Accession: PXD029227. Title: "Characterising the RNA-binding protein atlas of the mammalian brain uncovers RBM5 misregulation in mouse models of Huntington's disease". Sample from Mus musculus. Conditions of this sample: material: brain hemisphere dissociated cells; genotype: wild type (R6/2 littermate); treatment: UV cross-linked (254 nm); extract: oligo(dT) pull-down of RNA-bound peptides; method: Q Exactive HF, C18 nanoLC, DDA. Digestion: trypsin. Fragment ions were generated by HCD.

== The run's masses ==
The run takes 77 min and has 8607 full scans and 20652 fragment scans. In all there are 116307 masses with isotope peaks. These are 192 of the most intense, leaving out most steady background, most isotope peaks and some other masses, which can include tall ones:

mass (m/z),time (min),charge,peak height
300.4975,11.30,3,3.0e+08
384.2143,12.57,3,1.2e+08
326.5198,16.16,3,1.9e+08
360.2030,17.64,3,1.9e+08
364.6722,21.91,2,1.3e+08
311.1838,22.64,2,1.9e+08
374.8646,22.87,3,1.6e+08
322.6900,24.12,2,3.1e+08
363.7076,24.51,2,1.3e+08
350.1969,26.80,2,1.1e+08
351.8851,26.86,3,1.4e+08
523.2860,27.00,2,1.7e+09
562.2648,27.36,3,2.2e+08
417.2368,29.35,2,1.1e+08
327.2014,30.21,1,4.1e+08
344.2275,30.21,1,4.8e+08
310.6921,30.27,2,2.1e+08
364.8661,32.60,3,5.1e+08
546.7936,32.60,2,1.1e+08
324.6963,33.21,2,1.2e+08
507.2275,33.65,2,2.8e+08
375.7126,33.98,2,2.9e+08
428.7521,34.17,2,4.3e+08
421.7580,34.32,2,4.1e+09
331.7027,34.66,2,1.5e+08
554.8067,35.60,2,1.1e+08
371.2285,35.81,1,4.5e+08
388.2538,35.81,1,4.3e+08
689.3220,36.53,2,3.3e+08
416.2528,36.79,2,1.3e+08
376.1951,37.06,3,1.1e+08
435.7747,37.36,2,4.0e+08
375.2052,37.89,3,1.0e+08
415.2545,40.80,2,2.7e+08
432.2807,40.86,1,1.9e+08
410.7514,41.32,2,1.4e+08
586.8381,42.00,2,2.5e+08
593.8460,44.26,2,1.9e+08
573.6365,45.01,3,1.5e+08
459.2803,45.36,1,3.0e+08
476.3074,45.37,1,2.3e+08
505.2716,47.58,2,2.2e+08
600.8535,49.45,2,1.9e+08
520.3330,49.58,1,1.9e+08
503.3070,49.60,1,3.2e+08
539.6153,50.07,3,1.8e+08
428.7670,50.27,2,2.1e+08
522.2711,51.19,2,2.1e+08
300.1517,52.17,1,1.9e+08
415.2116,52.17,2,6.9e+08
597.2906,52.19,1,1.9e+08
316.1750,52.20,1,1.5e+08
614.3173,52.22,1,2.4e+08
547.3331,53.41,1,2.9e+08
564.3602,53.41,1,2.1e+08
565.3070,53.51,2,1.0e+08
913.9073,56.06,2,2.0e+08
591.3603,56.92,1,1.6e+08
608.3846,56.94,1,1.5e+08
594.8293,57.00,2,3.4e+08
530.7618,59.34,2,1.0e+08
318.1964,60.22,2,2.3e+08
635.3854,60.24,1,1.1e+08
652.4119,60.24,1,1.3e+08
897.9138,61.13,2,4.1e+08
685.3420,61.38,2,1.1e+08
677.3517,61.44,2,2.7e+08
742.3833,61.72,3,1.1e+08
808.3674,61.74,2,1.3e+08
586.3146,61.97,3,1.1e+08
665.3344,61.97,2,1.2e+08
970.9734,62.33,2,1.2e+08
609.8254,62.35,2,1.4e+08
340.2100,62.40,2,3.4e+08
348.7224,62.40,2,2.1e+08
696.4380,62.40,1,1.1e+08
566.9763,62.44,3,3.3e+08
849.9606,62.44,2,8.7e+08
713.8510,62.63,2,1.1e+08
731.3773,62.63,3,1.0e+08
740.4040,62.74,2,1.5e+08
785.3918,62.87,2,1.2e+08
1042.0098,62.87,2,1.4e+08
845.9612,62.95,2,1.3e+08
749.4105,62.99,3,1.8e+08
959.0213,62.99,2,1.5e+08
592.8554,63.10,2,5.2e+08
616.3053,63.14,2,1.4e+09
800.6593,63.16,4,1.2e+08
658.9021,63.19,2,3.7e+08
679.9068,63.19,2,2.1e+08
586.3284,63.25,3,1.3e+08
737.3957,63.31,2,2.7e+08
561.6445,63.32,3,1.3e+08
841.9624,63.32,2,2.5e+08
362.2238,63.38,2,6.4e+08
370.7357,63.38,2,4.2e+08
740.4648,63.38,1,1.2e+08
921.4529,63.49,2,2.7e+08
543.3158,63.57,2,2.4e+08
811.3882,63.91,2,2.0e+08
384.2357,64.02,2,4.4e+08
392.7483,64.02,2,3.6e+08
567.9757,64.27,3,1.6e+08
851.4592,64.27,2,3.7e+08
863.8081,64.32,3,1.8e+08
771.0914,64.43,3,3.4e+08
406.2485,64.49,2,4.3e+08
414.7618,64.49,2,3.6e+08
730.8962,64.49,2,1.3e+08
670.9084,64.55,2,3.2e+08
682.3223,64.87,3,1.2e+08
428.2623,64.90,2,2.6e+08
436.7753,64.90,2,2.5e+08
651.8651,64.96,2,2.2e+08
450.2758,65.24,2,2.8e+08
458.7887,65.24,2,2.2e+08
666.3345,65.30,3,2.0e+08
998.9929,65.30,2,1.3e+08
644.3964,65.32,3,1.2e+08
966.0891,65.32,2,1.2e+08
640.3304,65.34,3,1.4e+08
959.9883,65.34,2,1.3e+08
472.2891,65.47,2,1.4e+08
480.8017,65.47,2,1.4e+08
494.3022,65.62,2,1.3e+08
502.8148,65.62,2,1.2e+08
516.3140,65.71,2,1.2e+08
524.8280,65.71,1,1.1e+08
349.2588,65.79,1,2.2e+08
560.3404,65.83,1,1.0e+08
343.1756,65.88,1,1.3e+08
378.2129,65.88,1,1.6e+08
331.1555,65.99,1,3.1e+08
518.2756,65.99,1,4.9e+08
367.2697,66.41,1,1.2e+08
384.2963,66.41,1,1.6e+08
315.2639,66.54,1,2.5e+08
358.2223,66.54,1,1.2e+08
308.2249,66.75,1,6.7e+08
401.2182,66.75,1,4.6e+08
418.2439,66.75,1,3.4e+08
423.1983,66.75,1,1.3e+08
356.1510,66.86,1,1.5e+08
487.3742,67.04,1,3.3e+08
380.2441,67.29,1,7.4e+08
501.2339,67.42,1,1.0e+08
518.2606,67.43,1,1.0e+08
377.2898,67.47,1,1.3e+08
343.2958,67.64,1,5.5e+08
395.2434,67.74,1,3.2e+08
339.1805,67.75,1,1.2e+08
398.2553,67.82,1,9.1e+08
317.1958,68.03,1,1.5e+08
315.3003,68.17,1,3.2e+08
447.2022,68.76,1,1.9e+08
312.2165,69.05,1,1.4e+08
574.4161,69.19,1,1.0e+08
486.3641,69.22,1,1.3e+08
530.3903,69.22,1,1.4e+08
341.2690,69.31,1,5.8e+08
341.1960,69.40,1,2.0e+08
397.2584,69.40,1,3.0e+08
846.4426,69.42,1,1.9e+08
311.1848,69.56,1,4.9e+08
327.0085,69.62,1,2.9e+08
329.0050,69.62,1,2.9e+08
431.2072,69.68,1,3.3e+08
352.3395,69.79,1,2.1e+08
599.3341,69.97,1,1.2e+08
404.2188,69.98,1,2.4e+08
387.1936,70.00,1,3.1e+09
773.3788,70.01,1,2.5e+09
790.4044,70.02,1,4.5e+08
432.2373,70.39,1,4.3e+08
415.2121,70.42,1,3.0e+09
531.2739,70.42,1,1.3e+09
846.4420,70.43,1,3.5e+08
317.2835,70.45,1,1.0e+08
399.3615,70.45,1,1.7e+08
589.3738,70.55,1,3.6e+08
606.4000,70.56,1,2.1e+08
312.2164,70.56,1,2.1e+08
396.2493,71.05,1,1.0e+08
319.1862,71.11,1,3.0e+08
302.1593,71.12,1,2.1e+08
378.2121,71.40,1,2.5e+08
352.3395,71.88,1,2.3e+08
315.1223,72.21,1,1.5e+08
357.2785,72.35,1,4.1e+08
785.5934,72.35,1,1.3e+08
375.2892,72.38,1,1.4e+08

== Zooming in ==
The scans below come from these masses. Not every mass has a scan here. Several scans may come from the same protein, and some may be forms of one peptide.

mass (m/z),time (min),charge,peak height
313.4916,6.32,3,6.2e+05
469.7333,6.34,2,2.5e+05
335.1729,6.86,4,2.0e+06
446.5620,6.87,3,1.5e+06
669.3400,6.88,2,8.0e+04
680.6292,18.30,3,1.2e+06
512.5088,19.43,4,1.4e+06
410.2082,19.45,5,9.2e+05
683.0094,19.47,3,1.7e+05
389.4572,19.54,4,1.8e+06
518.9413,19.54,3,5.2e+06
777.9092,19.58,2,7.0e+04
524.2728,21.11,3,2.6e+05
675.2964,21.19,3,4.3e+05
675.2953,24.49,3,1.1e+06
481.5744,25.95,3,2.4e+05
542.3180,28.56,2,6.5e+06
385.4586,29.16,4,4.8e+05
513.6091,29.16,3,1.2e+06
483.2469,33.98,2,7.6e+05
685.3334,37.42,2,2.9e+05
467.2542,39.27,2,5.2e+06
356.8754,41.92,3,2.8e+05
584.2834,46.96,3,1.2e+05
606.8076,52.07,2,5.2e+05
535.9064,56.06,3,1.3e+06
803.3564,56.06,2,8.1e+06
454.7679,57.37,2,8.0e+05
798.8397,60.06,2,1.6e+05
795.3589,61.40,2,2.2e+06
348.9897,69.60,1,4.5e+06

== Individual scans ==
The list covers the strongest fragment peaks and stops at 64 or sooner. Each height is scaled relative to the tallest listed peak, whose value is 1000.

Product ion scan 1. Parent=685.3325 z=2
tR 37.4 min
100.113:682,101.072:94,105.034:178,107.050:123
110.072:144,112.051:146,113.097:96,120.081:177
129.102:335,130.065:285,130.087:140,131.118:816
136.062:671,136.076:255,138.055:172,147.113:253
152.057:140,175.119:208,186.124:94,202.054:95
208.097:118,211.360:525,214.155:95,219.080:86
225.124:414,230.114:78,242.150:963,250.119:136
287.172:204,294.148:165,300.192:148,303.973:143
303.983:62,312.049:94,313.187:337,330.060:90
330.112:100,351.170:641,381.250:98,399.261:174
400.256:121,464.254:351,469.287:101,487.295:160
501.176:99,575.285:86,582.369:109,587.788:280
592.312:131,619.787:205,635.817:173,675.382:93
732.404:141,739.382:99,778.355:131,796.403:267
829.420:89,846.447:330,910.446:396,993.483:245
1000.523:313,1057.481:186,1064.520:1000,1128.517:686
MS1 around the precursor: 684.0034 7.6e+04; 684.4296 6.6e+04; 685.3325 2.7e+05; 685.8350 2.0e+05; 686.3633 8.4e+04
First choice: IQSMNGFQIGM[+15.9949]K
Chance of being right: 99%
Lower-ranked matches: none
From: CUGBP Elav-like family member 1 (Celf1, P28659)
Annotation: 101.07 is immonium Q; 120.08 is immonium F; 129.10 is y1-H2O; 130.09 is y1-NH3; 147.11 is y1; 214.16 is a2; 225.12 is b2-NH3; 242.15 is b2; 287.17 is y3-CH4SO; 294.15 is y2; 351.17 is y3; 400.26 is y4-CH4SO; 464.25 is y4; 575.29 is y5-NH3; 592.31 is y5; 619.79 is y11-H2O^2; 675.38 is y6-CH4SO; 732.40 is y7-CH4SO; 739.38 is y6; 778.36 is b7; 796.40 is y7; 846.45 is y8-CH4SO; 910.45 is y8; 1064.52 is y10-CH4SO; 1128.52 is y10

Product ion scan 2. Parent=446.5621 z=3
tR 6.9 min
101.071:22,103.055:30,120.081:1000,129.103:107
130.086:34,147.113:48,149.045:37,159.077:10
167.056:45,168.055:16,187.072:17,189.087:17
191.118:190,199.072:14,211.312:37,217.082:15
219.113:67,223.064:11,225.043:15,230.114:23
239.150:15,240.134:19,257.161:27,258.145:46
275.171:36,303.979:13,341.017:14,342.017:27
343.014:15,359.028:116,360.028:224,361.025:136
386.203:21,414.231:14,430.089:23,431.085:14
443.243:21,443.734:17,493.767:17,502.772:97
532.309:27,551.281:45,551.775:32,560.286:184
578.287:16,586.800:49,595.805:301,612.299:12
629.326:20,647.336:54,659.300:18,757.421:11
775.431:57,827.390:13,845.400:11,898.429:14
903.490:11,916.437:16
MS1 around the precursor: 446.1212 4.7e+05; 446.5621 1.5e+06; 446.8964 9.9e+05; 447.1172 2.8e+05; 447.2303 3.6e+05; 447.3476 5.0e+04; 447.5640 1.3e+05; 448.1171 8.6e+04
First choice: FADTQKDKEQK
Chance of being right: 99%
Lower-ranked matches: none
From: CUGBP Elav-like family member 1 (Celf1, P28659)
Annotation: 101.07 is immonium Q; 120.08 is immonium F; 129.10 is y1-H2O; 130.09 is y1-NH3; 147.11 is y1; 159.08 is int. AD-CO; 187.07 is int. AD; 189.09 is int. DT-CO; 191.12 is a2; 199.07 is int. DT-H2O; 217.08 is int. DT; 219.11 is b2; 230.11 is int. TQ; 257.16 is y2-H2O; 258.15 is y2-NH3; 275.17 is y2; 386.20 is y3-H2O; 443.24 is y7-H2O^2; 443.73 is y7-NH3^2; 493.77 is y8-H2O^2; 502.77 is y8^2; 532.31 is y4; 551.28 is y9-H2O^2; 551.78 is y9-NH3^2; 560.29 is y9^2; 586.80 is y10-H2O^2; 595.81 is y10^2; 629.33 is y5-H2O; 647.34 is y5; 757.42 is y6-H2O; 775.43 is y6; 903.49 is y7

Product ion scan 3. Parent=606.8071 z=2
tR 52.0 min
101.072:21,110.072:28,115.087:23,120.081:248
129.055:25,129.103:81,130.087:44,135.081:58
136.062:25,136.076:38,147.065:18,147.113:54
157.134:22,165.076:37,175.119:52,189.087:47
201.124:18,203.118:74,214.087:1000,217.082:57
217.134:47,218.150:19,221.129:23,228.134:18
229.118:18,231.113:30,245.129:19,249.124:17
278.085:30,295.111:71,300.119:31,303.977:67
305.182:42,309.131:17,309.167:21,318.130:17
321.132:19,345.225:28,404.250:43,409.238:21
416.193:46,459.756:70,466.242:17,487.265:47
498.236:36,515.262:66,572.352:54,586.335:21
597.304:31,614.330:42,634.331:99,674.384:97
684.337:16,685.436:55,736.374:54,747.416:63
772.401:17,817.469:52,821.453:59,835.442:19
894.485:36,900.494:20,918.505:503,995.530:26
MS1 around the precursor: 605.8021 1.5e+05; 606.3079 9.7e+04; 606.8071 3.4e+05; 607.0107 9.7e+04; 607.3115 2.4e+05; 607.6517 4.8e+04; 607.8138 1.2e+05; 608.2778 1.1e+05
First choice: FM[+15.9949]PFGNVVSAK
Chance of being right: 99%
Lower-ranked matches: none
From: CUGBP Elav-like family member 1 (Celf1, P28659)
Annotation: 120.08 is immonium F; 129.10 is y1-H2O; 130.09 is y1-NH3; 147.11 is y1; 201.12 is y2-NH3; 218.15 is y2; 231.11 is b2-CH4SO; 295.11 is b2; 305.18 is y3; 404.25 is y4; 416.19 is int. PFGN; 459.76 is y9^2; 515.26 is int. PFGNV; 614.33 is int. PFGNVV; 674.38 is y7; 821.45 is y8; 900.49 is y9-H2O; 918.51 is y9

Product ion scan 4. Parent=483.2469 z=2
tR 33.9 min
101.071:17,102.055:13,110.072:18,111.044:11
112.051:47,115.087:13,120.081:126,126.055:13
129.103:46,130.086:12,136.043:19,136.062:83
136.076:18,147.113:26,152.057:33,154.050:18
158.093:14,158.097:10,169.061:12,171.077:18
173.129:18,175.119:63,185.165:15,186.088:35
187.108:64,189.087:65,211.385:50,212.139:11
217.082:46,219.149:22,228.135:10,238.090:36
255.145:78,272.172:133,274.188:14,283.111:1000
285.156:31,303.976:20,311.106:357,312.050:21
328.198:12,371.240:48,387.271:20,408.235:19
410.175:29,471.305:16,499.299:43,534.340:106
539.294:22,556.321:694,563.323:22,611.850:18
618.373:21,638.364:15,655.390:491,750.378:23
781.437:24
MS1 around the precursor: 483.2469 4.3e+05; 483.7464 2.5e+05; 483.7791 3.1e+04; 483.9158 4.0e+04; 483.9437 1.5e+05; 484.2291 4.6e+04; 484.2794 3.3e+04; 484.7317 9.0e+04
First choice: M[+31.9898]FVGQVPR
Chance of being right: 85%
Lower-ranked matches: none
From: CUGBP Elav-like family member 1 (Celf1, P28659)
Annotation: 101.07 is immonium Q; 120.08 is immonium F; 136.04 is a1; 158.09 is y1-NH3; 175.12 is y1; 186.09 is int. GQ; 228.14 is int. QV; 255.15 is y2-NH3; 272.17 is y2; 283.11 is a2; 285.16 is int. VGQ; 311.11 is b2; 328.20 is y6^2; 371.24 is y3; 410.18 is b3; 499.30 is y4; 539.29 is y5-NH3; 556.32 is y5; 638.36 is y6-NH3; 655.39 is y6

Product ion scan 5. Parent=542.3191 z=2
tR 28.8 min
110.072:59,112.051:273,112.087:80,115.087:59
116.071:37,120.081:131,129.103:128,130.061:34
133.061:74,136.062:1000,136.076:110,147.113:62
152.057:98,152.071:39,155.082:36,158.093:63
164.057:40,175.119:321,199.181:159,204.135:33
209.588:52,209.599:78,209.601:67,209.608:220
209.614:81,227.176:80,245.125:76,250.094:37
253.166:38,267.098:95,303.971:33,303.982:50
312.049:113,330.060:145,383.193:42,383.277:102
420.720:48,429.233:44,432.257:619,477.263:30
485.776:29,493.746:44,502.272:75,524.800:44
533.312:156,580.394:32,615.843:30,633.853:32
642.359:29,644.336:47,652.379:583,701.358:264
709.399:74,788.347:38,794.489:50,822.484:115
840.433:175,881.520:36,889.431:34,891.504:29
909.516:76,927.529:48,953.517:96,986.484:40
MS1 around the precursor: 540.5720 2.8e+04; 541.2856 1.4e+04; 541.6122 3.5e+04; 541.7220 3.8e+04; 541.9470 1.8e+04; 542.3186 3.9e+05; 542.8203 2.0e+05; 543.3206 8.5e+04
First choice: ILRGPDGLSR
Chance of being right: 99%
Lower-ranked matches: none
From: CUGBP Elav-like family member 1 (Celf1, P28659) (or a close relative)
Annotation: 112.09 is immonium R-NH3; 155.08 is int. GP; 158.09 is y1-NH3; 175.12 is y1; 199.18 is a2; 227.18 is b2; 245.13 is y2-NH3; 383.19 is int. PDGL; 383.28 is b3; 420.72 is y8-NH3^2; 429.23 is y8^2; 432.26 is y4; 477.26 is y9-NH3^2; 485.78 is y9^2; 533.31 is precursor-H2O^2; 644.34 is y6; 652.38 is b6; 701.36 is y7; 709.40 is b7; 794.49 is a8; 822.48 is b8; 840.43 is y8-NH3; 881.52 is a9; 891.50 is b9-H2O; 909.52 is b9; 953.52 is y9-NH3

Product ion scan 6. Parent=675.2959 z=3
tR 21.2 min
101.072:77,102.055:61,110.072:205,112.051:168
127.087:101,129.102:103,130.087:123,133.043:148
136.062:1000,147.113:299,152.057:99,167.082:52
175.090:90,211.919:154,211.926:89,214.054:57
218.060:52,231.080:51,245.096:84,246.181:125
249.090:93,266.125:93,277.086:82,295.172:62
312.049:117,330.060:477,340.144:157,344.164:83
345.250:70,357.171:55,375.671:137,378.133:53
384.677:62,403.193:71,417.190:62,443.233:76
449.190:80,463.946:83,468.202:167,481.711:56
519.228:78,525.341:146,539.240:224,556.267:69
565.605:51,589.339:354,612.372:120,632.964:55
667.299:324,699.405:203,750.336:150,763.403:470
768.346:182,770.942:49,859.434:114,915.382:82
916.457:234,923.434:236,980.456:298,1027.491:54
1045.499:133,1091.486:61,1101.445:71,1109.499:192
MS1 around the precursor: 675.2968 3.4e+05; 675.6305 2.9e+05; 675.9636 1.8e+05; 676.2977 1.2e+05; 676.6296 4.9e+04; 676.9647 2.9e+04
First choice: AMHQAQTM[+15.9949]EGC[+57.0215]SSPM[+15.9949]VVK
Chance of being right: 99%
Lower-ranked matches: none
From: CUGBP Elav-like family member 1 (Celf1, P28659)
Annotation: 101.07 is immonium Q; 102.06 is immonium E; 110.07 is immonium H; 129.10 is y1-H2O; 130.09 is y1-NH3; 133.04 is immonium C(cam); 147.11 is y1; 175.09 is a2; 218.06 is int. GC[+57.0215]; 231.08 is int. TM[+15.9949]-H2O; 245.10 is int. PM[+15.9949]; 246.18 is y2; 249.09 is int. TM[+15.9949]; 266.13 is int. HQ; 277.09 is int. M[+15.9949]E; 295.17 is y5^2; 340.14 is b3; 344.16 is int. PM[+15.9949]V; 345.25 is y3; 375.67 is b7-H2O^2; 378.13 is int. TM[+15.9949]E; 384.68 is b7^2; 443.23 is int. PM[+15.9949]VV; 449.19 is b8-H2O^2; 468.20 is b4; 525.34 is y5-CH4SO; 539.24 is b5; 589.34 is y5; 612.37 is y6-CH4SO; 667.30 is b6; 699.41 is y7-CH4SO; 750.34 is b7-H2O; 763.40 is y7; 768.35 is b7; 859.43 is y8-CH4SO; 915.38 is b8; 916.46 is y9-CH4SO; 923.43 is y8; 980.46 is y9; 1045.50 is y10-CH4SO; 1091.49 is y10-H2O; 1101.45 is b10; 1109.50 is y10

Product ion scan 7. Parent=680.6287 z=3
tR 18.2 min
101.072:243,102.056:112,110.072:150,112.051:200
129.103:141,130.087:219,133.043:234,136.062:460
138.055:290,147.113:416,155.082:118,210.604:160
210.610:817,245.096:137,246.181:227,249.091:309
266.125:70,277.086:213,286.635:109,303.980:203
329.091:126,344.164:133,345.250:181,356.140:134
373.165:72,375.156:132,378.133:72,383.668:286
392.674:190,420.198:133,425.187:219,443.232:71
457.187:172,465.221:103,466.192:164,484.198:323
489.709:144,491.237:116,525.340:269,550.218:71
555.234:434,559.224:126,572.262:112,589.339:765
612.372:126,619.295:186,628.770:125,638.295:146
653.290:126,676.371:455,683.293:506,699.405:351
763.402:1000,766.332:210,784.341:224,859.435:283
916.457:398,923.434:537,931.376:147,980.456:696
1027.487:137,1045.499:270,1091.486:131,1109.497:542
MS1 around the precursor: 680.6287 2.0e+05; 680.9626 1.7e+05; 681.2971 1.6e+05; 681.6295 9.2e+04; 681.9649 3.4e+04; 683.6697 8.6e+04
First choice: AM[+31.9898]HQAQTMEGC[+57.0215]SSPM[+15.9949]VVK
Chance of being right: 40%
Lower-ranked matches: AMHQAQTM[+31.9898]EGC[+57.0215]SSPM[+15.9949]VVK (confidence 40%); AM[+31.9898]HQAQTMEGC[+57.0215]SSP[+15.9949]MVVK (confidence 5%)
From: CUGBP Elav-like family member 1 (Celf1, P28659)
Annotation (top candidate): 101.07 is immonium Q; 102.06 is immonium E; 110.07 is immonium H; 129.10 is y1-H2O; 130.09 is y1-NH3; 133.04 is immonium C(cam); 147.11 is y1; 246.18 is y2; 344.16 is int. PM[+15.9949]V; 345.25 is y3; 443.23 is int. PM[+15.9949]VV; 457.19 is b8-H2O^2; 465.22 is int. HQAQ; 466.19 is b8^2; 525.34 is y5-CH4SO; 550.22 is b10-H2O^2; 559.22 is b10^2; 589.34 is y5; 612.37 is y6-CH4SO; 676.37 is y6; 699.41 is y7-CH4SO; 763.40 is y7; 859.44 is y8-CH4SO; 916.46 is y9-CH4SO; 923.43 is y8; 931.38 is b8; 980.46 is y9; 1045.50 is y10-CH4SO; 1091.49 is y10-H2O; 1109.50 is y10

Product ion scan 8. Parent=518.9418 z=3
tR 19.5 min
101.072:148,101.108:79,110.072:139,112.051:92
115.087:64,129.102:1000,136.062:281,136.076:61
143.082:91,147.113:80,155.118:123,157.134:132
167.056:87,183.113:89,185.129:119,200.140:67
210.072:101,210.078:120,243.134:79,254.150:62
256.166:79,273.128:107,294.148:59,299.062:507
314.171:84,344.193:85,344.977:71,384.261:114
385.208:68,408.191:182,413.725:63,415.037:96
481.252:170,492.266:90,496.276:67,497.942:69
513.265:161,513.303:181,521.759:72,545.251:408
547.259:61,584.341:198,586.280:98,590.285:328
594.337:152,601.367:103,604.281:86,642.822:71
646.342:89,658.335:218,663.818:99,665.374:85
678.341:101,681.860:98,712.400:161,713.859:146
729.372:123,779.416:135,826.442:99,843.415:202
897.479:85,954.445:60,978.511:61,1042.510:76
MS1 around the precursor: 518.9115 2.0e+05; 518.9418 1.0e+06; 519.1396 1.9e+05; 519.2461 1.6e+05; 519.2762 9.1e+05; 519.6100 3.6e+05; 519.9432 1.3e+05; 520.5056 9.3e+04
First choice: KAALEAQNALHNM[+15.9949]K
Chance of being right: 99%
Lower-ranked matches: none
From: CUGBP Elav-like family member 1 (Celf1, P28659)
Annotation: 101.07 is immonium Q; 101.11 is a1; 110.07 is immonium H; 115.09 is int. AA-CO; 129.10 is y1-H2O; 143.08 is int. AA; 147.11 is y1; 157.13 is int. AL-CO; 183.11 is b2-NH3; 185.13 is int. AL; 200.14 is b2; 243.13 is int. LE; 254.15 is b3-NH3; 256.17 is int. AAL; 273.13 is y4^2; 294.15 is y2; 314.17 is int. ALE; 344.19 is y3-CH4SO; 384.26 is b4; 385.21 is int. AALE; 408.19 is y3; 413.73 is b8^2; 481.25 is y4-CH4SO; 496.28 is b5-NH3; 513.27 is precursor-NH3^3; 513.30 is b5; 521.76 is y9^2; 545.25 is y4; 584.34 is b6; 586.28 is y10^2; 594.34 is y5-CH4SO; 642.82 is y11^2; 646.34 is y12-CH4SO^2; 658.34 is y5; 665.37 is y6-CH4SO; 678.34 is y12^2; 681.86 is y13-CH4SO^2; 712.40 is b7; 713.86 is y13^2; 729.37 is y6; 779.42 is y7-CH4SO; 826.44 is b8; 843.42 is y7; 897.48 is b9; 954.45 is y8-NH3; 978.51 is y9-CH4SO; 1042.51 is y9

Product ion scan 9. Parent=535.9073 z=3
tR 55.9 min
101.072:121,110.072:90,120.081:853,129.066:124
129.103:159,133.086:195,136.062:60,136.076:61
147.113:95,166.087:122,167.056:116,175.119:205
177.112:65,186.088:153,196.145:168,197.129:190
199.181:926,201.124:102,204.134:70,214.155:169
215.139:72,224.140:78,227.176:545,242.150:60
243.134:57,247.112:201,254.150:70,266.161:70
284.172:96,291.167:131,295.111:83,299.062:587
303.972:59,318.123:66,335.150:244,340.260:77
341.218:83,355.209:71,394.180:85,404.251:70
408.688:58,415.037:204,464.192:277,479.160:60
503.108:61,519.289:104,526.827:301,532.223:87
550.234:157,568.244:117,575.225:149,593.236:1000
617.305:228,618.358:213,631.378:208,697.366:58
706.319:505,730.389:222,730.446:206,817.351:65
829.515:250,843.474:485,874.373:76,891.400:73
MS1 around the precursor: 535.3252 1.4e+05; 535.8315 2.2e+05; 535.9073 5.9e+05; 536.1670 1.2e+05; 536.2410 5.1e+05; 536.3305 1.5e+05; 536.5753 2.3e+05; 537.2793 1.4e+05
First choice: VM[+15.9949]FSSFGQIEEC[+57.0215]R
Chance of being right: 99%
Lower-ranked matches: none
From: CUGBP Elav-like family member 1 (Celf1, P28659)
Annotation: 101.07 is immonium Q; 120.08 is immonium F; 175.12 is y1; 247.11 is b2; 318.12 is y2-NH3; 335.15 is y2; 394.18 is b3; 408.69 is y6-H2O^2; 464.19 is y3; 550.23 is b5-H2O; 568.24 is b5; 575.23 is y4-H2O; 593.24 is y4; 706.32 is y5; 817.35 is y6-NH3; 874.37 is y7-NH3; 891.40 is y7

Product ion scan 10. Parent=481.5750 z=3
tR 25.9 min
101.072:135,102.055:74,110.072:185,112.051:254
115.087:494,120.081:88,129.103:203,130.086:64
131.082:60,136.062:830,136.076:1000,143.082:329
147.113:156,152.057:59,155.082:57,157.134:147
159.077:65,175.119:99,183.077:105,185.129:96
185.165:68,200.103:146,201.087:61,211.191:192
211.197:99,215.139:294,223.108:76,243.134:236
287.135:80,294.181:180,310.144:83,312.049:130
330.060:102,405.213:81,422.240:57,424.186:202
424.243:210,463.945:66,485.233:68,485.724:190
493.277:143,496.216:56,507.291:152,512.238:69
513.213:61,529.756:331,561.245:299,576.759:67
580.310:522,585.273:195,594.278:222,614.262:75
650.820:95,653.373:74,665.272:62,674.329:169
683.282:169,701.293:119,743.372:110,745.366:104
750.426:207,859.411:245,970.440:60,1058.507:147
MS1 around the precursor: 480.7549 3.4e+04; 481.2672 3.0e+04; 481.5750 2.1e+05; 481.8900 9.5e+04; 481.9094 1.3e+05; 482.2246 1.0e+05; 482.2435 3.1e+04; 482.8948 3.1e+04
First choice: AALEAQNALHNM[+31.9898]K
Chance of being right: 90%
Lower-ranked matches: none
From: CUGBP Elav-like family member 1 (Celf1, P28659)
Annotation: 101.07 is immonium Q; 102.06 is immonium E; 110.07 is immonium H; 115.09 is a2; 129.10 is y1-H2O; 130.09 is y1-NH3; 143.08 is b2; 147.11 is y1; 310.14 is y2; 424.19 is y3; 485.72 is y8-NH3^2; 529.76 is y9^2; 561.25 is y4; 585.27 is y10-H2O^2; 594.28 is y10^2; 650.82 is y11^2; 674.33 is y5; 745.37 is y6; 859.41 is y7; 970.44 is y8-NH3; 1058.51 is y9

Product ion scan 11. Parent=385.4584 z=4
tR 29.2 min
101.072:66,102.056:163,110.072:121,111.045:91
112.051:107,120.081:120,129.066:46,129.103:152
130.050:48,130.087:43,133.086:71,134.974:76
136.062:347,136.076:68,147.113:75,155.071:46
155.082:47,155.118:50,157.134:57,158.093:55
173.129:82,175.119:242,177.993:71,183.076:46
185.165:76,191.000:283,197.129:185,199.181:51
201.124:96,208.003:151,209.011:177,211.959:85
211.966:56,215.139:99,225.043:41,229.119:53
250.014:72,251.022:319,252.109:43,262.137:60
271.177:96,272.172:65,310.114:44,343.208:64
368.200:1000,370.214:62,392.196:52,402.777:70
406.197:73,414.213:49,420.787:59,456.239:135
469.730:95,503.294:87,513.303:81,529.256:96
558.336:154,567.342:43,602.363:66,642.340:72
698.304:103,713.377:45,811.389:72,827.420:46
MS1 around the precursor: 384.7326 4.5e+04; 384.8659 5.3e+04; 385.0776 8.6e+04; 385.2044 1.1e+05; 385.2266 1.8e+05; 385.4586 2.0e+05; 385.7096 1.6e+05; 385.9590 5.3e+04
Against scan 8, this peptide measures about 16.00 Da lighter. Recurring here: that scan's b5 and y1. Shifted by that mass: that scan's y3 to 392.20, y4 to 529.26, y5 to 642.34, y6 to 713.38, y7 to 827.42.
First choice: KAALEAQNALHNMK
Chance of being right: 90%
Lower-ranked matches: none
From: CUGBP Elav-like family member 1 (Celf1, P28659)
Annotation: 101.07 is immonium Q; 102.06 is immonium E; 110.07 is immonium H; 129.10 is y1-H2O; 130.09 is y1-NH3; 147.11 is y1; 271.18 is b3; 392.20 is y3; 414.21 is y7^2; 469.73 is y8-NH3^2; 513.30 is b5; 529.26 is y4; 642.34 is y5; 713.38 is y6; 827.42 is y7

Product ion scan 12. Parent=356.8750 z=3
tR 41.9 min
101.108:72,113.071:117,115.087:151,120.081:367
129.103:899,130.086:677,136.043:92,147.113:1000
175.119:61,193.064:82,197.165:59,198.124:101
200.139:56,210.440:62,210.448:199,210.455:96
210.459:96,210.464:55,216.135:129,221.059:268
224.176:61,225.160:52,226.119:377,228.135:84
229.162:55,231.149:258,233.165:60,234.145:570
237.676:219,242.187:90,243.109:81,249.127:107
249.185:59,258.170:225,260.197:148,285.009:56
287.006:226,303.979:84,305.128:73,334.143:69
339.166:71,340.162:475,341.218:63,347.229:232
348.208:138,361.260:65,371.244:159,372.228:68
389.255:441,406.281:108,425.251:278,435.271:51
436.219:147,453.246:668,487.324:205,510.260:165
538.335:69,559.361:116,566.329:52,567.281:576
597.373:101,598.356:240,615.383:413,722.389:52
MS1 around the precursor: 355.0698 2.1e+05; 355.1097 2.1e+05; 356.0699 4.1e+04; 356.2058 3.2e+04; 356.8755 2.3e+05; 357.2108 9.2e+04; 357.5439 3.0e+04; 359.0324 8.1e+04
First choice: KLFIGM[+31.9898]ISK
Chance of being right: 90%
Lower-ranked matches: none
From: CUGBP Elav-like family member 1 (Celf1, P28659)
Annotation: 101.11 is a1; 120.08 is immonium F; 129.10 is y1-H2O; 130.09 is y1-NH3; 147.11 is y1; 193.06 is int. GM[+31.9898]-CO; 216.14 is y2-H2O; 221.06 is int. GM[+31.9898]; 224.18 is b2-H2O; 225.16 is b2-NH3; 234.15 is y2; 242.19 is b2; 334.14 is int. IGM[+31.9898]; 347.23 is y3; 361.26 is a3; 371.24 is b3-H2O; 372.23 is b3-NH3; 389.26 is b3; 453.25 is b8-NH3^2; 510.26 is y4; 559.36 is b5; 567.28 is y5; 722.39 is b6

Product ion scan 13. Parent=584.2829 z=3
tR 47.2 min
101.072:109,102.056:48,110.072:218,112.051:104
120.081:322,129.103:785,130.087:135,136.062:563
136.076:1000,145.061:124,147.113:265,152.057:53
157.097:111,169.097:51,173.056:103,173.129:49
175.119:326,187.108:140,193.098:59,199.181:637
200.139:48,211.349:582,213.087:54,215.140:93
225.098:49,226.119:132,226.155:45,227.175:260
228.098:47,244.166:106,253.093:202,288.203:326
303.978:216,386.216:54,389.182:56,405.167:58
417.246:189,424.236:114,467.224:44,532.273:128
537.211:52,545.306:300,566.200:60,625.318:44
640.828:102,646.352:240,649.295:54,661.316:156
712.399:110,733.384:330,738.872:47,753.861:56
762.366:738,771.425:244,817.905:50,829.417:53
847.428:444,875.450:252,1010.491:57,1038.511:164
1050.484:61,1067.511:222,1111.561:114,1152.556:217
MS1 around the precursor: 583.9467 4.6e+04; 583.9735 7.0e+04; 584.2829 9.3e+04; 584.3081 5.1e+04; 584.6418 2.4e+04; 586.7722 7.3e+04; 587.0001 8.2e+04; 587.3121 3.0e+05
First choice: N[+0.9840]GTLDHPDQPDLDAIK selected as M+1
Chance of being right: 65%
Lower-ranked matches: none
From: CUGBP Elav-like family member 1 (Celf1, P28659), if the peptide is right
Annotation: 101.07 is immonium Q; 110.07 is immonium H; 129.10 is y1-H2O; 130.09 is y1-NH3; 145.06 is a2; 147.11 is y1; 173.06 is b2; 386.22 is y7^2; 738.87 is y13^2; 771.43 is y7; 817.91 is y15^2; 1111.56 is y10

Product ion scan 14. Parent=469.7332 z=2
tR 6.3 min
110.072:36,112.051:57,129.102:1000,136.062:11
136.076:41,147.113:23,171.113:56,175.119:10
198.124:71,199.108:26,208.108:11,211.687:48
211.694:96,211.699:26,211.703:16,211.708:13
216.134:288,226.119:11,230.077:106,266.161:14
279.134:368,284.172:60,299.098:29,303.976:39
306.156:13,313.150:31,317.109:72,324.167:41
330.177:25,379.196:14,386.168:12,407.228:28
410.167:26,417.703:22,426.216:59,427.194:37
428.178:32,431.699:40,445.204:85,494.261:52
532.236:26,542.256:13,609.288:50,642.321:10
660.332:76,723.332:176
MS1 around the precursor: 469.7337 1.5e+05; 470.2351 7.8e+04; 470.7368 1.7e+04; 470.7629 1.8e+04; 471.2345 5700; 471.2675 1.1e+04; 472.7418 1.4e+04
First choice: SKNDSKPY
Chance of being right: 99%
Lower-ranked matches: none
From: CUGBP Elav-like family member 1 (Celf1, P28659) (or a close relative)
Annotation: 136.08 is immonium Y; 198.12 is b2-H2O; 199.11 is b2-NH3; 216.13 is b2; 230.08 is int. ND; 279.13 is y2; 299.10 is int. NDS-H2O; 313.15 is b3-NH3; 317.11 is int. NDS; 330.18 is b3; 379.20 is b7^2; 407.23 is y3; 417.70 is y7-NH3^2; 426.22 is y7^2; 427.19 is b4-H2O; 428.18 is b4-NH3; 445.20 is b4; 494.26 is y4; 532.24 is b5; 609.29 is y5; 642.32 is b6-H2O; 660.33 is b6; 723.33 is y6

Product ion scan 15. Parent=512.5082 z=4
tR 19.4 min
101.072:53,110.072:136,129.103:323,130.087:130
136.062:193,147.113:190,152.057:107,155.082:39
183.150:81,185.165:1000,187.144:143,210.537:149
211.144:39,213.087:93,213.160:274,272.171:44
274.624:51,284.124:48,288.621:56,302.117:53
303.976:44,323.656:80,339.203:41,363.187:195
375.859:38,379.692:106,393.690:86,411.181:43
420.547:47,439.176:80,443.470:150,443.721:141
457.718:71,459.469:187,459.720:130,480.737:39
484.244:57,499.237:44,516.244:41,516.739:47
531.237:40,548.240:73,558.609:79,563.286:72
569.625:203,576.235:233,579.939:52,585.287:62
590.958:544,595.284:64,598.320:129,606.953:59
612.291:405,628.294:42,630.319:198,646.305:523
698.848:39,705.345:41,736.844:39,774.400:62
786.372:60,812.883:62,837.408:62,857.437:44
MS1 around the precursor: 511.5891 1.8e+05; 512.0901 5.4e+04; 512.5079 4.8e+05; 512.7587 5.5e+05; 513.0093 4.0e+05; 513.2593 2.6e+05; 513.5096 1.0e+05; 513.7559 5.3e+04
First choice: VLPGM[+15.9949]HHPIQM[+15.9949]KPADSEK
Chance of being right: 90%
Lower-ranked matches: none
From: CUGBP Elav-like family member 1 (Celf1, P28659)
Annotation: 101.07 is immonium Q; 110.07 is immonium H; 129.10 is y1-H2O; 130.09 is y1-NH3; 147.11 is y1; 155.08 is int. PG; 183.15 is int. LP-CO; 185.17 is a2; 211.14 is int. LP; 213.16 is b2; 284.12 is int. PAD; 302.12 is int. PGM[+15.9949]; 323.66 is y6^2; 339.20 is int. PIQ; 363.19 is y3; 420.55 is y11^3; 439.18 is int. PGM[+15.9949]H; 459.47 is y16^4; 459.72 is y16^4 isotope; 516.24 is y9-H2O^2; 516.74 is y9-NH3^2; 531.24 is y5-H2O; 576.24 is int. PGM[+15.9949]HH; 579.94 is y15^3; 598.32 is y11-CH4SO^2; 612.29 is y16^3; 628.29 is y6-H2O; 630.32 is y11^2; 646.31 is y6; 698.85 is y12^2; 774.40 is y7; 857.44 is y8-CH4SO

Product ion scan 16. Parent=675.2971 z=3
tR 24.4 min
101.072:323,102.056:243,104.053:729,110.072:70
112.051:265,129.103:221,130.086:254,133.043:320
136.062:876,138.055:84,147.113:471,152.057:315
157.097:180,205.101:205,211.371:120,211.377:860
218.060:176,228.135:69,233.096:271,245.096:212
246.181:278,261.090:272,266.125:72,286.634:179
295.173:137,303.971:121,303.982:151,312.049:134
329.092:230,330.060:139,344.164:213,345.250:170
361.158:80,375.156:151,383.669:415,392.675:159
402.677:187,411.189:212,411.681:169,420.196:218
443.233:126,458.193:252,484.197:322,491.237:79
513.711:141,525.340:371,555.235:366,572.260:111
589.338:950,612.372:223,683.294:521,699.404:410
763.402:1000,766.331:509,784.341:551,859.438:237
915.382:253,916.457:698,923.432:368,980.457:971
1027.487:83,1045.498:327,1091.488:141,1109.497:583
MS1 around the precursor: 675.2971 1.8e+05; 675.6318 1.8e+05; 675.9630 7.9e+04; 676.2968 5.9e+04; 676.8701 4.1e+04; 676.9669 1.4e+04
The same precursor as scan 6, but 3 min later. A modification may sit on another residue here, which would move the fragments between the two sites. Recurring here: scan 6's y2, y3, y5, y5^2, y7, y8, y9 and y10.
First choice: AM[+15.9949]HQAQTMEGC[+57.0215]SSPM[+15.9949]VVK
Chance of being right: 99%
Lower-ranked matches: none
From: CUGBP Elav-like family member 1 (Celf1, P28659)
Annotation: 101.07 is immonium Q; 102.06 is immonium E; 104.05 is immonium M; 110.07 is immonium H; 129.10 is y1-H2O; 130.09 is y1-NH3; 133.04 is immonium C(cam); 147.11 is y1; 205.10 is int. TM-CO; 218.06 is int. GC[+57.0215]; 233.10 is int. TM; 245.10 is int. PM[+15.9949]; 246.18 is y2; 261.09 is int. ME; 266.13 is int. HQ; 295.17 is y5^2; 344.16 is int. PM[+15.9949]V; 345.25 is y3; 383.67 is b7-H2O^2; 392.68 is b7^2; 443.23 is int. PM[+15.9949]VV; 458.19 is b8^2; 484.20 is b4; 491.24 is b5-CH4SO; 513.71 is b9-H2O^2; 525.34 is y5-CH4SO; 555.24 is b5; 589.34 is y5; 612.37 is y6-CH4SO; 683.29 is b6; 699.40 is y7-CH4SO; 763.40 is y7; 766.33 is b7-H2O; 784.34 is b7; 859.44 is y8-CH4SO; 915.38 is b8; 916.46 is y9-CH4SO; 923.43 is y8; 980.46 is y9; 1045.50 is y10-CH4SO; 1091.49 is y10-H2O; 1109.50 is y10

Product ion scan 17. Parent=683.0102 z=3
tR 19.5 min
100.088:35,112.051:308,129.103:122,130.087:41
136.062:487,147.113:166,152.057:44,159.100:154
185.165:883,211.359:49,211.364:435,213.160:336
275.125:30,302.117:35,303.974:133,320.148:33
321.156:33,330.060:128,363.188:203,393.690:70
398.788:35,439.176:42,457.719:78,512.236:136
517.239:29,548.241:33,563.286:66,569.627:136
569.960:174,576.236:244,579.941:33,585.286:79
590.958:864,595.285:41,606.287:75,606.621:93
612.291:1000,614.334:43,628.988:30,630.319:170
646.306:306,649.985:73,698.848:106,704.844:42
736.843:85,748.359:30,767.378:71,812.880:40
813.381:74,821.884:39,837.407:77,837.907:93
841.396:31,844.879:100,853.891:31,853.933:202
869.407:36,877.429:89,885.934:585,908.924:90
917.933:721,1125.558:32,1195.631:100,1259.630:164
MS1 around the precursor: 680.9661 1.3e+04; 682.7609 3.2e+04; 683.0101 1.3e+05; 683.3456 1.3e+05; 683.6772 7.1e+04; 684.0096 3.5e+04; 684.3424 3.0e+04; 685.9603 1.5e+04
Same neutral mass as scan 15, at another charge and at about the same time. Shared peaks include scan 15's b2, y1, y3, y6, y11^2, y12^2, y15^3 and y16^3.
First choice: VLPGM[+15.9949]HHPIQM[+15.9949]KPADSEK
Chance of being right: 99%
Lower-ranked matches: none
From: CUGBP Elav-like family member 1 (Celf1, P28659)
Annotation: 129.10 is y1-H2O; 130.09 is y1-NH3; 147.11 is y1; 185.17 is a2; 213.16 is b2; 302.12 is int. PGM[+15.9949]; 363.19 is y3; 439.18 is int. PGM[+15.9949]H; 576.24 is int. PGM[+15.9949]HH; 579.94 is y15^3; 612.29 is y16^3; 614.33 is int. PIQM[+15.9949]K; 630.32 is y11^2; 646.31 is y6; 649.99 is y17^3; 698.85 is y12^2; 767.38 is y13^2; 837.41 is y15-CH4SO^2; 837.91 is y15-CH4SO^2 isotope; 869.41 is y15^2; 877.43 is b16-H2O^2; 885.93 is y16-CH4SO^2; 908.92 is y16-H2O^2; 917.93 is y16^2; 1195.63 is y11-CH4SO; 1259.63 is y11

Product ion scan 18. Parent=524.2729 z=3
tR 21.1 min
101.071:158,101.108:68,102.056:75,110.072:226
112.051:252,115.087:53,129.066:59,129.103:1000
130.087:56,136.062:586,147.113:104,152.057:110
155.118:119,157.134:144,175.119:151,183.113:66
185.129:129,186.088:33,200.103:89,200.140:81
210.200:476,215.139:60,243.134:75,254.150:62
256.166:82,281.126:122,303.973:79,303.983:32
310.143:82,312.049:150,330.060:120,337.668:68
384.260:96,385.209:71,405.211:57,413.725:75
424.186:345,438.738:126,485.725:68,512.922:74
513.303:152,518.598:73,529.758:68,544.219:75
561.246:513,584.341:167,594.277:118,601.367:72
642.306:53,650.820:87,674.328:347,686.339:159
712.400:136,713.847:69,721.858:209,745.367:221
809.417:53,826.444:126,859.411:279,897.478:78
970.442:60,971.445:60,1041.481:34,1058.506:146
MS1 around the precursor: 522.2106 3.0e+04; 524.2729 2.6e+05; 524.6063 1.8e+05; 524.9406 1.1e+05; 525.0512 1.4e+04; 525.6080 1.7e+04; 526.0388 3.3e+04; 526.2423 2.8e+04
Compared with scan 11, this peptide measures about 31.99 Da heavier. The peaks in common include that scan's b5 and y1. Shifted by that mass: scan 11's y3 to 424.19, y4 to 561.25, y5 to 674.33, y6 to 745.37, y7 to 859.41.
First choice: KAALEAQNALHNM[+31.9898]K
Chance of being right: 90%
Lower-ranked matches: none
From: CUGBP Elav-like family member 1 (Celf1, P28659)
Annotation: 101.07 is immonium Q; 101.11 is a1; 102.06 is immonium E; 110.07 is immonium H; 129.10 is y1-H2O; 130.09 is y1-NH3; 147.11 is y1; 157.13 is int. AL-CO; 183.11 is b2-NH3; 185.13 is int. AL; 186.09 is int. NA; 200.10 is int. AQ; 200.14 is b2; 215.14 is int. LE-CO; 243.13 is int. LE; 254.15 is b3-NH3; 256.17 is int. AAL; 281.13 is y4^2; 310.14 is y2; 337.67 is y5^2; 384.26 is b4; 385.21 is int. AALE; 405.21 is b8-NH3^2; 413.73 is b8^2; 424.19 is y3; 485.73 is y8-NH3^2; 513.30 is b5; 518.60 is precursor-NH3^3; 529.76 is y9^2; 544.22 is y4-NH3; 561.25 is y4; 584.34 is b6; 594.28 is y10^2; 642.31 is y11-NH3^2; 650.82 is y11^2; 674.33 is y5; 686.34 is y12^2; 712.40 is b7; 721.86 is y13^2; 745.37 is y6; 809.42 is b8-NH3; 826.44 is b8; 859.41 is y7; 897.48 is b9; 970.44 is y8-NH3; 971.45 is y8-NH3 isotope; 1041.48 is y9-NH3; 1058.51 is y9

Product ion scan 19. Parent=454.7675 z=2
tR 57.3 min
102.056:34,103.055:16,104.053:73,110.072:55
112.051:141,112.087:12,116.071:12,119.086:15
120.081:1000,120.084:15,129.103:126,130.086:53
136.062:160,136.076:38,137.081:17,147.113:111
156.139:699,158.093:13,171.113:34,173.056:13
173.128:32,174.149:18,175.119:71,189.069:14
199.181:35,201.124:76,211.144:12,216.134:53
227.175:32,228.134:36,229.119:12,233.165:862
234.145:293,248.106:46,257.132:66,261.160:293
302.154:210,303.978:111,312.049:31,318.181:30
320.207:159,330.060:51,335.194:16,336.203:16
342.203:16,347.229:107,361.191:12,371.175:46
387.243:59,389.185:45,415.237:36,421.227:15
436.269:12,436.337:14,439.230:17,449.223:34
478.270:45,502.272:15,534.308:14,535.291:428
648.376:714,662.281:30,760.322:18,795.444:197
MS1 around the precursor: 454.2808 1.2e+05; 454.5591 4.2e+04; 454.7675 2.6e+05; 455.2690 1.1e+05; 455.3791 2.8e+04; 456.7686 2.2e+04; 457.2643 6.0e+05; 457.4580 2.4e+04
Against scan 12, this peptide measures about 160.08 Da lighter. Shared peaks include that scan's y1, y2 and y3.
First choice: LFIGMISK
Chance of being right: 99%
Lower-ranked matches: none
From: CUGBP Elav-like family member 1 (Celf1, P28659)
Annotation: 104.05 is immonium M; 120.08 is immonium F; 129.10 is y1-H2O; 130.09 is y1-NH3; 147.11 is y1; 171.11 is int. IG; 173.13 is int. IS-CO; 189.07 is int. GM; 201.12 is int. IS; 216.13 is y2-H2O; 233.17 is a2; 234.15 is y2; 261.16 is b2; 302.15 is int. IGM; 318.18 is int. FIG; 347.23 is y3; 389.19 is int. GMIS; 415.24 is int. IGMI; 449.22 is int. FIGM; 478.27 is y4; 535.29 is y5; 648.38 is y6; 795.44 is y7

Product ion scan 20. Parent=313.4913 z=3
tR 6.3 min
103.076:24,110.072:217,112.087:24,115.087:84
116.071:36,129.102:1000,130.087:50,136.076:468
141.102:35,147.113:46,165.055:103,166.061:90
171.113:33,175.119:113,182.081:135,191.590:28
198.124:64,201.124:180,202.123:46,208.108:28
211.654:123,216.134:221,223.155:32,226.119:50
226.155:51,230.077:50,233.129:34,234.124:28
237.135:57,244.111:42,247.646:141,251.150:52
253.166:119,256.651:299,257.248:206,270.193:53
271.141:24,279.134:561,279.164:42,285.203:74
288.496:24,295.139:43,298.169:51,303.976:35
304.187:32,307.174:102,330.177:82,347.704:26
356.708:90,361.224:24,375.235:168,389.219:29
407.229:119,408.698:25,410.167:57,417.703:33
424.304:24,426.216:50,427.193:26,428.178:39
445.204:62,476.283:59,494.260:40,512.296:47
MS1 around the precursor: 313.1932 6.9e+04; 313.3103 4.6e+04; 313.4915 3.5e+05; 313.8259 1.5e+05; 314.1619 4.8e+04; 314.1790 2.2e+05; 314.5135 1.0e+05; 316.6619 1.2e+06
The same neutral mass as scan 14, in a different charge state and at about the same time. The peaks in common include scan 14's b2, b3, b4, y2, y3, y4 and y7^2.
First choice: SKNDSKPY
Chance of being right: 99%
Lower-ranked matches: none
From: CUGBP Elav-like family member 1 (Celf1, P28659) (or a close relative)
Annotation: 136.08 is immonium Y; 182.08 is y1; 198.12 is b2-H2O; 216.13 is b2; 279.13 is y2; 330.18 is b3; 389.22 is y3-H2O; 407.23 is y3; 417.70 is y7-NH3^2; 426.22 is y7^2; 427.19 is b4-H2O; 428.18 is b4-NH3; 445.20 is b4; 494.26 is y4

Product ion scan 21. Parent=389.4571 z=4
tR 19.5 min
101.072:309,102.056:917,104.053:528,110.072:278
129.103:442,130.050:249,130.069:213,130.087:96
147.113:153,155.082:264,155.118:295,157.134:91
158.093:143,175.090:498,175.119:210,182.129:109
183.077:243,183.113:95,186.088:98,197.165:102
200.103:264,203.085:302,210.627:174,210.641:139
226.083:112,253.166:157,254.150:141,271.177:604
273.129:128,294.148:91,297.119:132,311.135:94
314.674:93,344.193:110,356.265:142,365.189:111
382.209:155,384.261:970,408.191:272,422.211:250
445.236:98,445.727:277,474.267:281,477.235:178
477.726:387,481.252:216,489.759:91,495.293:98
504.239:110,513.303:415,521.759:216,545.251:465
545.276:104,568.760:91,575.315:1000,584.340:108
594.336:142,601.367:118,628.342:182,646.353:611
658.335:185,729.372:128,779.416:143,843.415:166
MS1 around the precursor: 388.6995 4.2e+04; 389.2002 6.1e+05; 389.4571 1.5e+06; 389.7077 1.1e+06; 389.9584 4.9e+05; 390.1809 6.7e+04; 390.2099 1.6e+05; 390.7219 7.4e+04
Same neutral mass as scan 8, at another charge and at about the same time. Shared peaks include scan 8's y2, y3, y4, y4^2, y5, y6, y7 and y9^2.
First choice: KAALEAQNALHNM[+15.9949]K
Chance of being right: 99%
Lower-ranked matches: none
From: CUGBP Elav-like family member 1 (Celf1, P28659)
Annotation: 101.07 is immonium Q; 102.06 is immonium E; 104.05 is immonium M; 110.07 is immonium H; 129.10 is y1-H2O; 130.09 is y1-NH3; 147.11 is y1; 182.13 is b2-H2O; 183.11 is b2-NH3; 253.17 is b3-H2O; 254.15 is b3-NH3; 271.18 is b3; 273.13 is y4^2; 294.15 is y2; 344.19 is y3-CH4SO; 356.27 is a4; 365.19 is y6^2; 384.26 is b4; 408.19 is y3; 422.21 is y7^2; 477.73 is y8-NH3^2; 481.25 is y4-CH4SO; 489.76 is y9-CH4SO^2; 495.29 is b5-H2O; 513.30 is b5; 521.76 is y9^2; 545.25 is y4; 584.34 is b6; 594.34 is y5-CH4SO; 658.34 is y5; 729.37 is y6; 779.42 is y7-CH4SO; 843.42 is y7

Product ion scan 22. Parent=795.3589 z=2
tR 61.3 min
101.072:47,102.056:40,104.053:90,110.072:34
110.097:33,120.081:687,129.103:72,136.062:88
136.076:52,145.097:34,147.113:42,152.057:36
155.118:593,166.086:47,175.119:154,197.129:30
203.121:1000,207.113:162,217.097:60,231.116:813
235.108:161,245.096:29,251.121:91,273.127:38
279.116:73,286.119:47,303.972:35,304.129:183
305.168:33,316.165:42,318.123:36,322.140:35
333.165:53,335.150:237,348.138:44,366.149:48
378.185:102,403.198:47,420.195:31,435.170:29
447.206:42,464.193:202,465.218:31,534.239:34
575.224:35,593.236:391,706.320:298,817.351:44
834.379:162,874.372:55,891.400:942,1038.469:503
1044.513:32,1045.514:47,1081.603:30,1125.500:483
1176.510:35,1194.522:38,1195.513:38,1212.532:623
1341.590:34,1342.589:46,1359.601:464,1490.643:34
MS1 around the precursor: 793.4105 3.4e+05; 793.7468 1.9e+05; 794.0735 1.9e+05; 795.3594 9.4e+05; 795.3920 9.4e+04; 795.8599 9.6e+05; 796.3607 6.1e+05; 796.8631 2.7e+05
Compared with scan 9, this peptide measures about 16.00 Da lighter. The peaks in common include scan 9's y1, y2, y3, y4, y5 and y7. Moved by the same mass: scan 9's b2 to 231.12, b3 to 378.19.
First choice: VMFSSFGQIEEC[+57.0215]R
Chance of being right: 99%
Lower-ranked matches: none
From: CUGBP Elav-like family member 1 (Celf1, P28659)
Annotation: 101.07 is immonium Q; 102.06 is immonium E; 104.05 is immonium M; 120.08 is immonium F; 175.12 is y1; 203.12 is a2; 207.11 is int. FS-CO; 217.10 is int. FS-H2O; 231.12 is b2; 235.11 is int. FS; 251.12 is int. MF-CO; 279.12 is int. MF; 304.13 is int. FSS-H2O; 318.12 is y2-NH3; 322.14 is int. FSS; 335.15 is y2; 348.14 is int. MFS-H2O; 366.15 is int. MFS; 378.19 is b3; 447.21 is b4-H2O; 464.19 is y3; 465.22 is b4; 534.24 is b5-H2O; 575.22 is y4-H2O; 593.24 is y4; 706.32 is y5; 817.35 is y6-NH3; 834.38 is y6; 874.37 is y7-NH3; 891.40 is y7; 1038.47 is y8; 1125.50 is y9; 1194.52 is y10-H2O; 1195.51 is y10-NH3; 1212.53 is y10; 1341.59 is y11-H2O; 1342.59 is y11-H2O isotope; 1359.60 is y11; 1490.64 is y12

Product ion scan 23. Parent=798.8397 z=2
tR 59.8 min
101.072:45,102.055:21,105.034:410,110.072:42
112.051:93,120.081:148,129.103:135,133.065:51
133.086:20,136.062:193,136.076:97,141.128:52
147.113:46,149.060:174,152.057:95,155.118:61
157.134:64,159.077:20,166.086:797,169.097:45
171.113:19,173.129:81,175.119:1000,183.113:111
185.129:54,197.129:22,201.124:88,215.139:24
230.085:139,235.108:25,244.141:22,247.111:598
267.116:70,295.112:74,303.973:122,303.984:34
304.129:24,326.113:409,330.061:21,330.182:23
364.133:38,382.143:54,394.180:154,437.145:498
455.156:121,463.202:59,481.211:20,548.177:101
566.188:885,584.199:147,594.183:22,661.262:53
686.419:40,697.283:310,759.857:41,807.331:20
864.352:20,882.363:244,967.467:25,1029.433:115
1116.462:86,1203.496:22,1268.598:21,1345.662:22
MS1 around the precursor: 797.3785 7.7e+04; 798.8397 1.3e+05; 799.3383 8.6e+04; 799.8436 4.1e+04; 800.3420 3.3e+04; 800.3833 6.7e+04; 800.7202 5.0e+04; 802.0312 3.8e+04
Relative to scan 9, the neutral mass is about 9.04 Da lighter. The peaks in common include scan 9's b2, b3 and y1. Moved by the same mass: scan 9's y2 to 326.11, y3 to 455.16, y4 to 584.20, y5 to 697.28, y7 to 882.36.
First choice: VM[+15.9949]FSSFGQIEEC[+47.9847]R
Chance of being right: 90%
Lower-ranked matches: none
From: CUGBP Elav-like family member 1 (Celf1, P28659)
Annotation: 101.07 is immonium Q; 102.06 is immonium E; 120.08 is immonium F; 175.12 is y1; 183.11 is b2-CH4SO; 235.11 is int. FS; 247.11 is b2; 267.12 is int. M[+15.9949]F-CO; 295.11 is int. M[+15.9949]F; 326.11 is y2; 330.18 is b3-CH4SO; 364.13 is int. M[+15.9949]FS-H2O; 382.14 is int. M[+15.9949]FS; 394.18 is b3; 437.15 is y3-H2O; 455.16 is y3; 463.20 is b4-H2O; 481.21 is b4; 566.19 is y4-H2O; 584.20 is y4; 697.28 is y5; 807.33 is y6-H2O; 864.35 is y7-H2O; 882.36 is y7; 1029.43 is y8; 1116.46 is y9; 1203.50 is y10

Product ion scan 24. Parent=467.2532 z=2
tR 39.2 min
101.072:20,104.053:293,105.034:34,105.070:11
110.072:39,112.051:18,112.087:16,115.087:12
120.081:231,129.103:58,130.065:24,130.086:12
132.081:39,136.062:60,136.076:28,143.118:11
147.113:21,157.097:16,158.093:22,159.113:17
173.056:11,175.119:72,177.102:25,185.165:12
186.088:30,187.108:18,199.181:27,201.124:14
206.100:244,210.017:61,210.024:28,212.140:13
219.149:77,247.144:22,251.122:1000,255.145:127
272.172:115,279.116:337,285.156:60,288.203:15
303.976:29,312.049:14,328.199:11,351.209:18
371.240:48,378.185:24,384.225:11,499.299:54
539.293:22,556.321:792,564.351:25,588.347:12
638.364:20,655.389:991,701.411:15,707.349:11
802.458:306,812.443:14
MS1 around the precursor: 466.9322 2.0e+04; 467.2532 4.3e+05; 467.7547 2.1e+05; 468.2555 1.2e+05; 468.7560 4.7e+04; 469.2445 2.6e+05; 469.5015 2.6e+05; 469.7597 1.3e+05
Compared with scan 4, the neutral mass is about 31.99 Da lighter. The peaks in common include that scan's y1, y2, y3, y4, y5, y6 and y6^2. Moved by the same mass: scan 4's b2 to 279.12, b3 to 378.19.
First choice: MFVGQVPR
Chance of being right: 99%
Lower-ranked matches: none
From: CUGBP Elav-like family member 1 (Celf1, P28659)
Annotation: 101.07 is immonium Q; 104.05 is immonium M; 112.09 is immonium R-NH3; 120.08 is immonium F; 129.10 is int. VG-CO; 157.10 is int. VG; 158.09 is y1-NH3; 175.12 is y1; 186.09 is int. GQ; 219.15 is int. FV-CO; 247.14 is int. FV; 251.12 is a2; 255.15 is y2-NH3; 272.17 is y2; 279.12 is b2; 285.16 is int. VGQ; 328.20 is y6^2; 371.24 is y3; 378.19 is b3; 384.23 is int. VGQV; 499.30 is y4; 539.29 is y5-NH3; 556.32 is y5; 638.36 is y6-NH3; 655.39 is y6; 802.46 is y7

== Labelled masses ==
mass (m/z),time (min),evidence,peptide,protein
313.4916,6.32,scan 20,SKNDSKPY,Celf1 (or a close relative)
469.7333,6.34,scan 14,SKNDSKPY,Celf1 (or a close relative)
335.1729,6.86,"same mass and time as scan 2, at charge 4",FADTQKDKEQK,Celf1
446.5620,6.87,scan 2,FADTQKDKEQK,Celf1
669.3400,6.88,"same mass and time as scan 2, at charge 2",FADTQKDKEQK,Celf1
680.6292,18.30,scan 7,AM[+31.9898]HQAQTMEGC[+57.0215]SSPM[+15.9949]VVK (site uncertain),Celf1
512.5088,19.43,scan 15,VLPGM[+15.9949]HHPIQM[+15.9949]KPADSEK,Celf1
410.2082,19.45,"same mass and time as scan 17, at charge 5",VLPGM[+15.9949]HHPIQM[+15.9949]KPADSEK,Celf1
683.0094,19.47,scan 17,VLPGM[+15.9949]HHPIQM[+15.9949]KPADSEK,Celf1
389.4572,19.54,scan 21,KAALEAQNALHNM[+15.9949]K,Celf1
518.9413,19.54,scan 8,KAALEAQNALHNM[+15.9949]K,Celf1
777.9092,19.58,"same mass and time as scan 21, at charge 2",KAALEAQNALHNM[+15.9949]K,Celf1
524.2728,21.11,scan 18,KAALEAQNALHNM[+31.9898]K,Celf1
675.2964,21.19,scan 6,AMHQAQTM[+15.9949]EGC[+57.0215]SSPM[+15.9949]VVK,Celf1
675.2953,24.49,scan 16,AM[+15.9949]HQAQTMEGC[+57.0215]SSPM[+15.9949]VVK,Celf1
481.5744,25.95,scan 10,AALEAQNALHNM[+31.9898]K,Celf1
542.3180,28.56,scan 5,ILRGPDGLSR,Celf1 (or a close relative)
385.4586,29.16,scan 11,KAALEAQNALHNMK,Celf1
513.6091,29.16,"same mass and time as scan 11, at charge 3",KAALEAQNALHNMK,Celf1
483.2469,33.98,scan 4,M[+31.9898]FVGQVPR,Celf1
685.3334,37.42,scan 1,IQSMNGFQIGM[+15.9949]K,Celf1
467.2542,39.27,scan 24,MFVGQVPR,Celf1
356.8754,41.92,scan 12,KLFIGM[+31.9898]ISK,Celf1
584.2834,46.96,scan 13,N[+0.9840]GTLDHPDQPDLDAIK selected as M+1 (uncertain),"Celf1, if the peptide is right"
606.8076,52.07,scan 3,FM[+15.9949]PFGNVVSAK,Celf1
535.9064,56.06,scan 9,VM[+15.9949]FSSFGQIEEC[+57.0215]R,Celf1
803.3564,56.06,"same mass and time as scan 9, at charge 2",VM[+15.9949]FSSFGQIEEC[+57.0215]R,Celf1
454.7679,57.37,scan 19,LFIGMISK,Celf1
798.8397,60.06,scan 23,VM[+15.9949]FSSFGQIEEC[+47.9847]R,Celf1
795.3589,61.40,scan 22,VMFSSFGQIEEC[+57.0215]R,Celf1
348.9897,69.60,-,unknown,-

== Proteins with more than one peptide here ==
- Scans 1, 2, 3, 4, 5, 6, 7, 8, 9, 10, 11, 12, 14, 15, 16, 17, 18, 19, 20, 21, 22, 23 and 24: 13 peptides of CUGBP Elav-like family member 1 (Celf1, P28659). These scans cover residues 18-25, 70-101, 109-117, 126-148, 167-195, 421-431, 459-470 and 479-486 of its 486 residues. 2 of the peptides could also come from a close relative. Scan 13 may belong here too.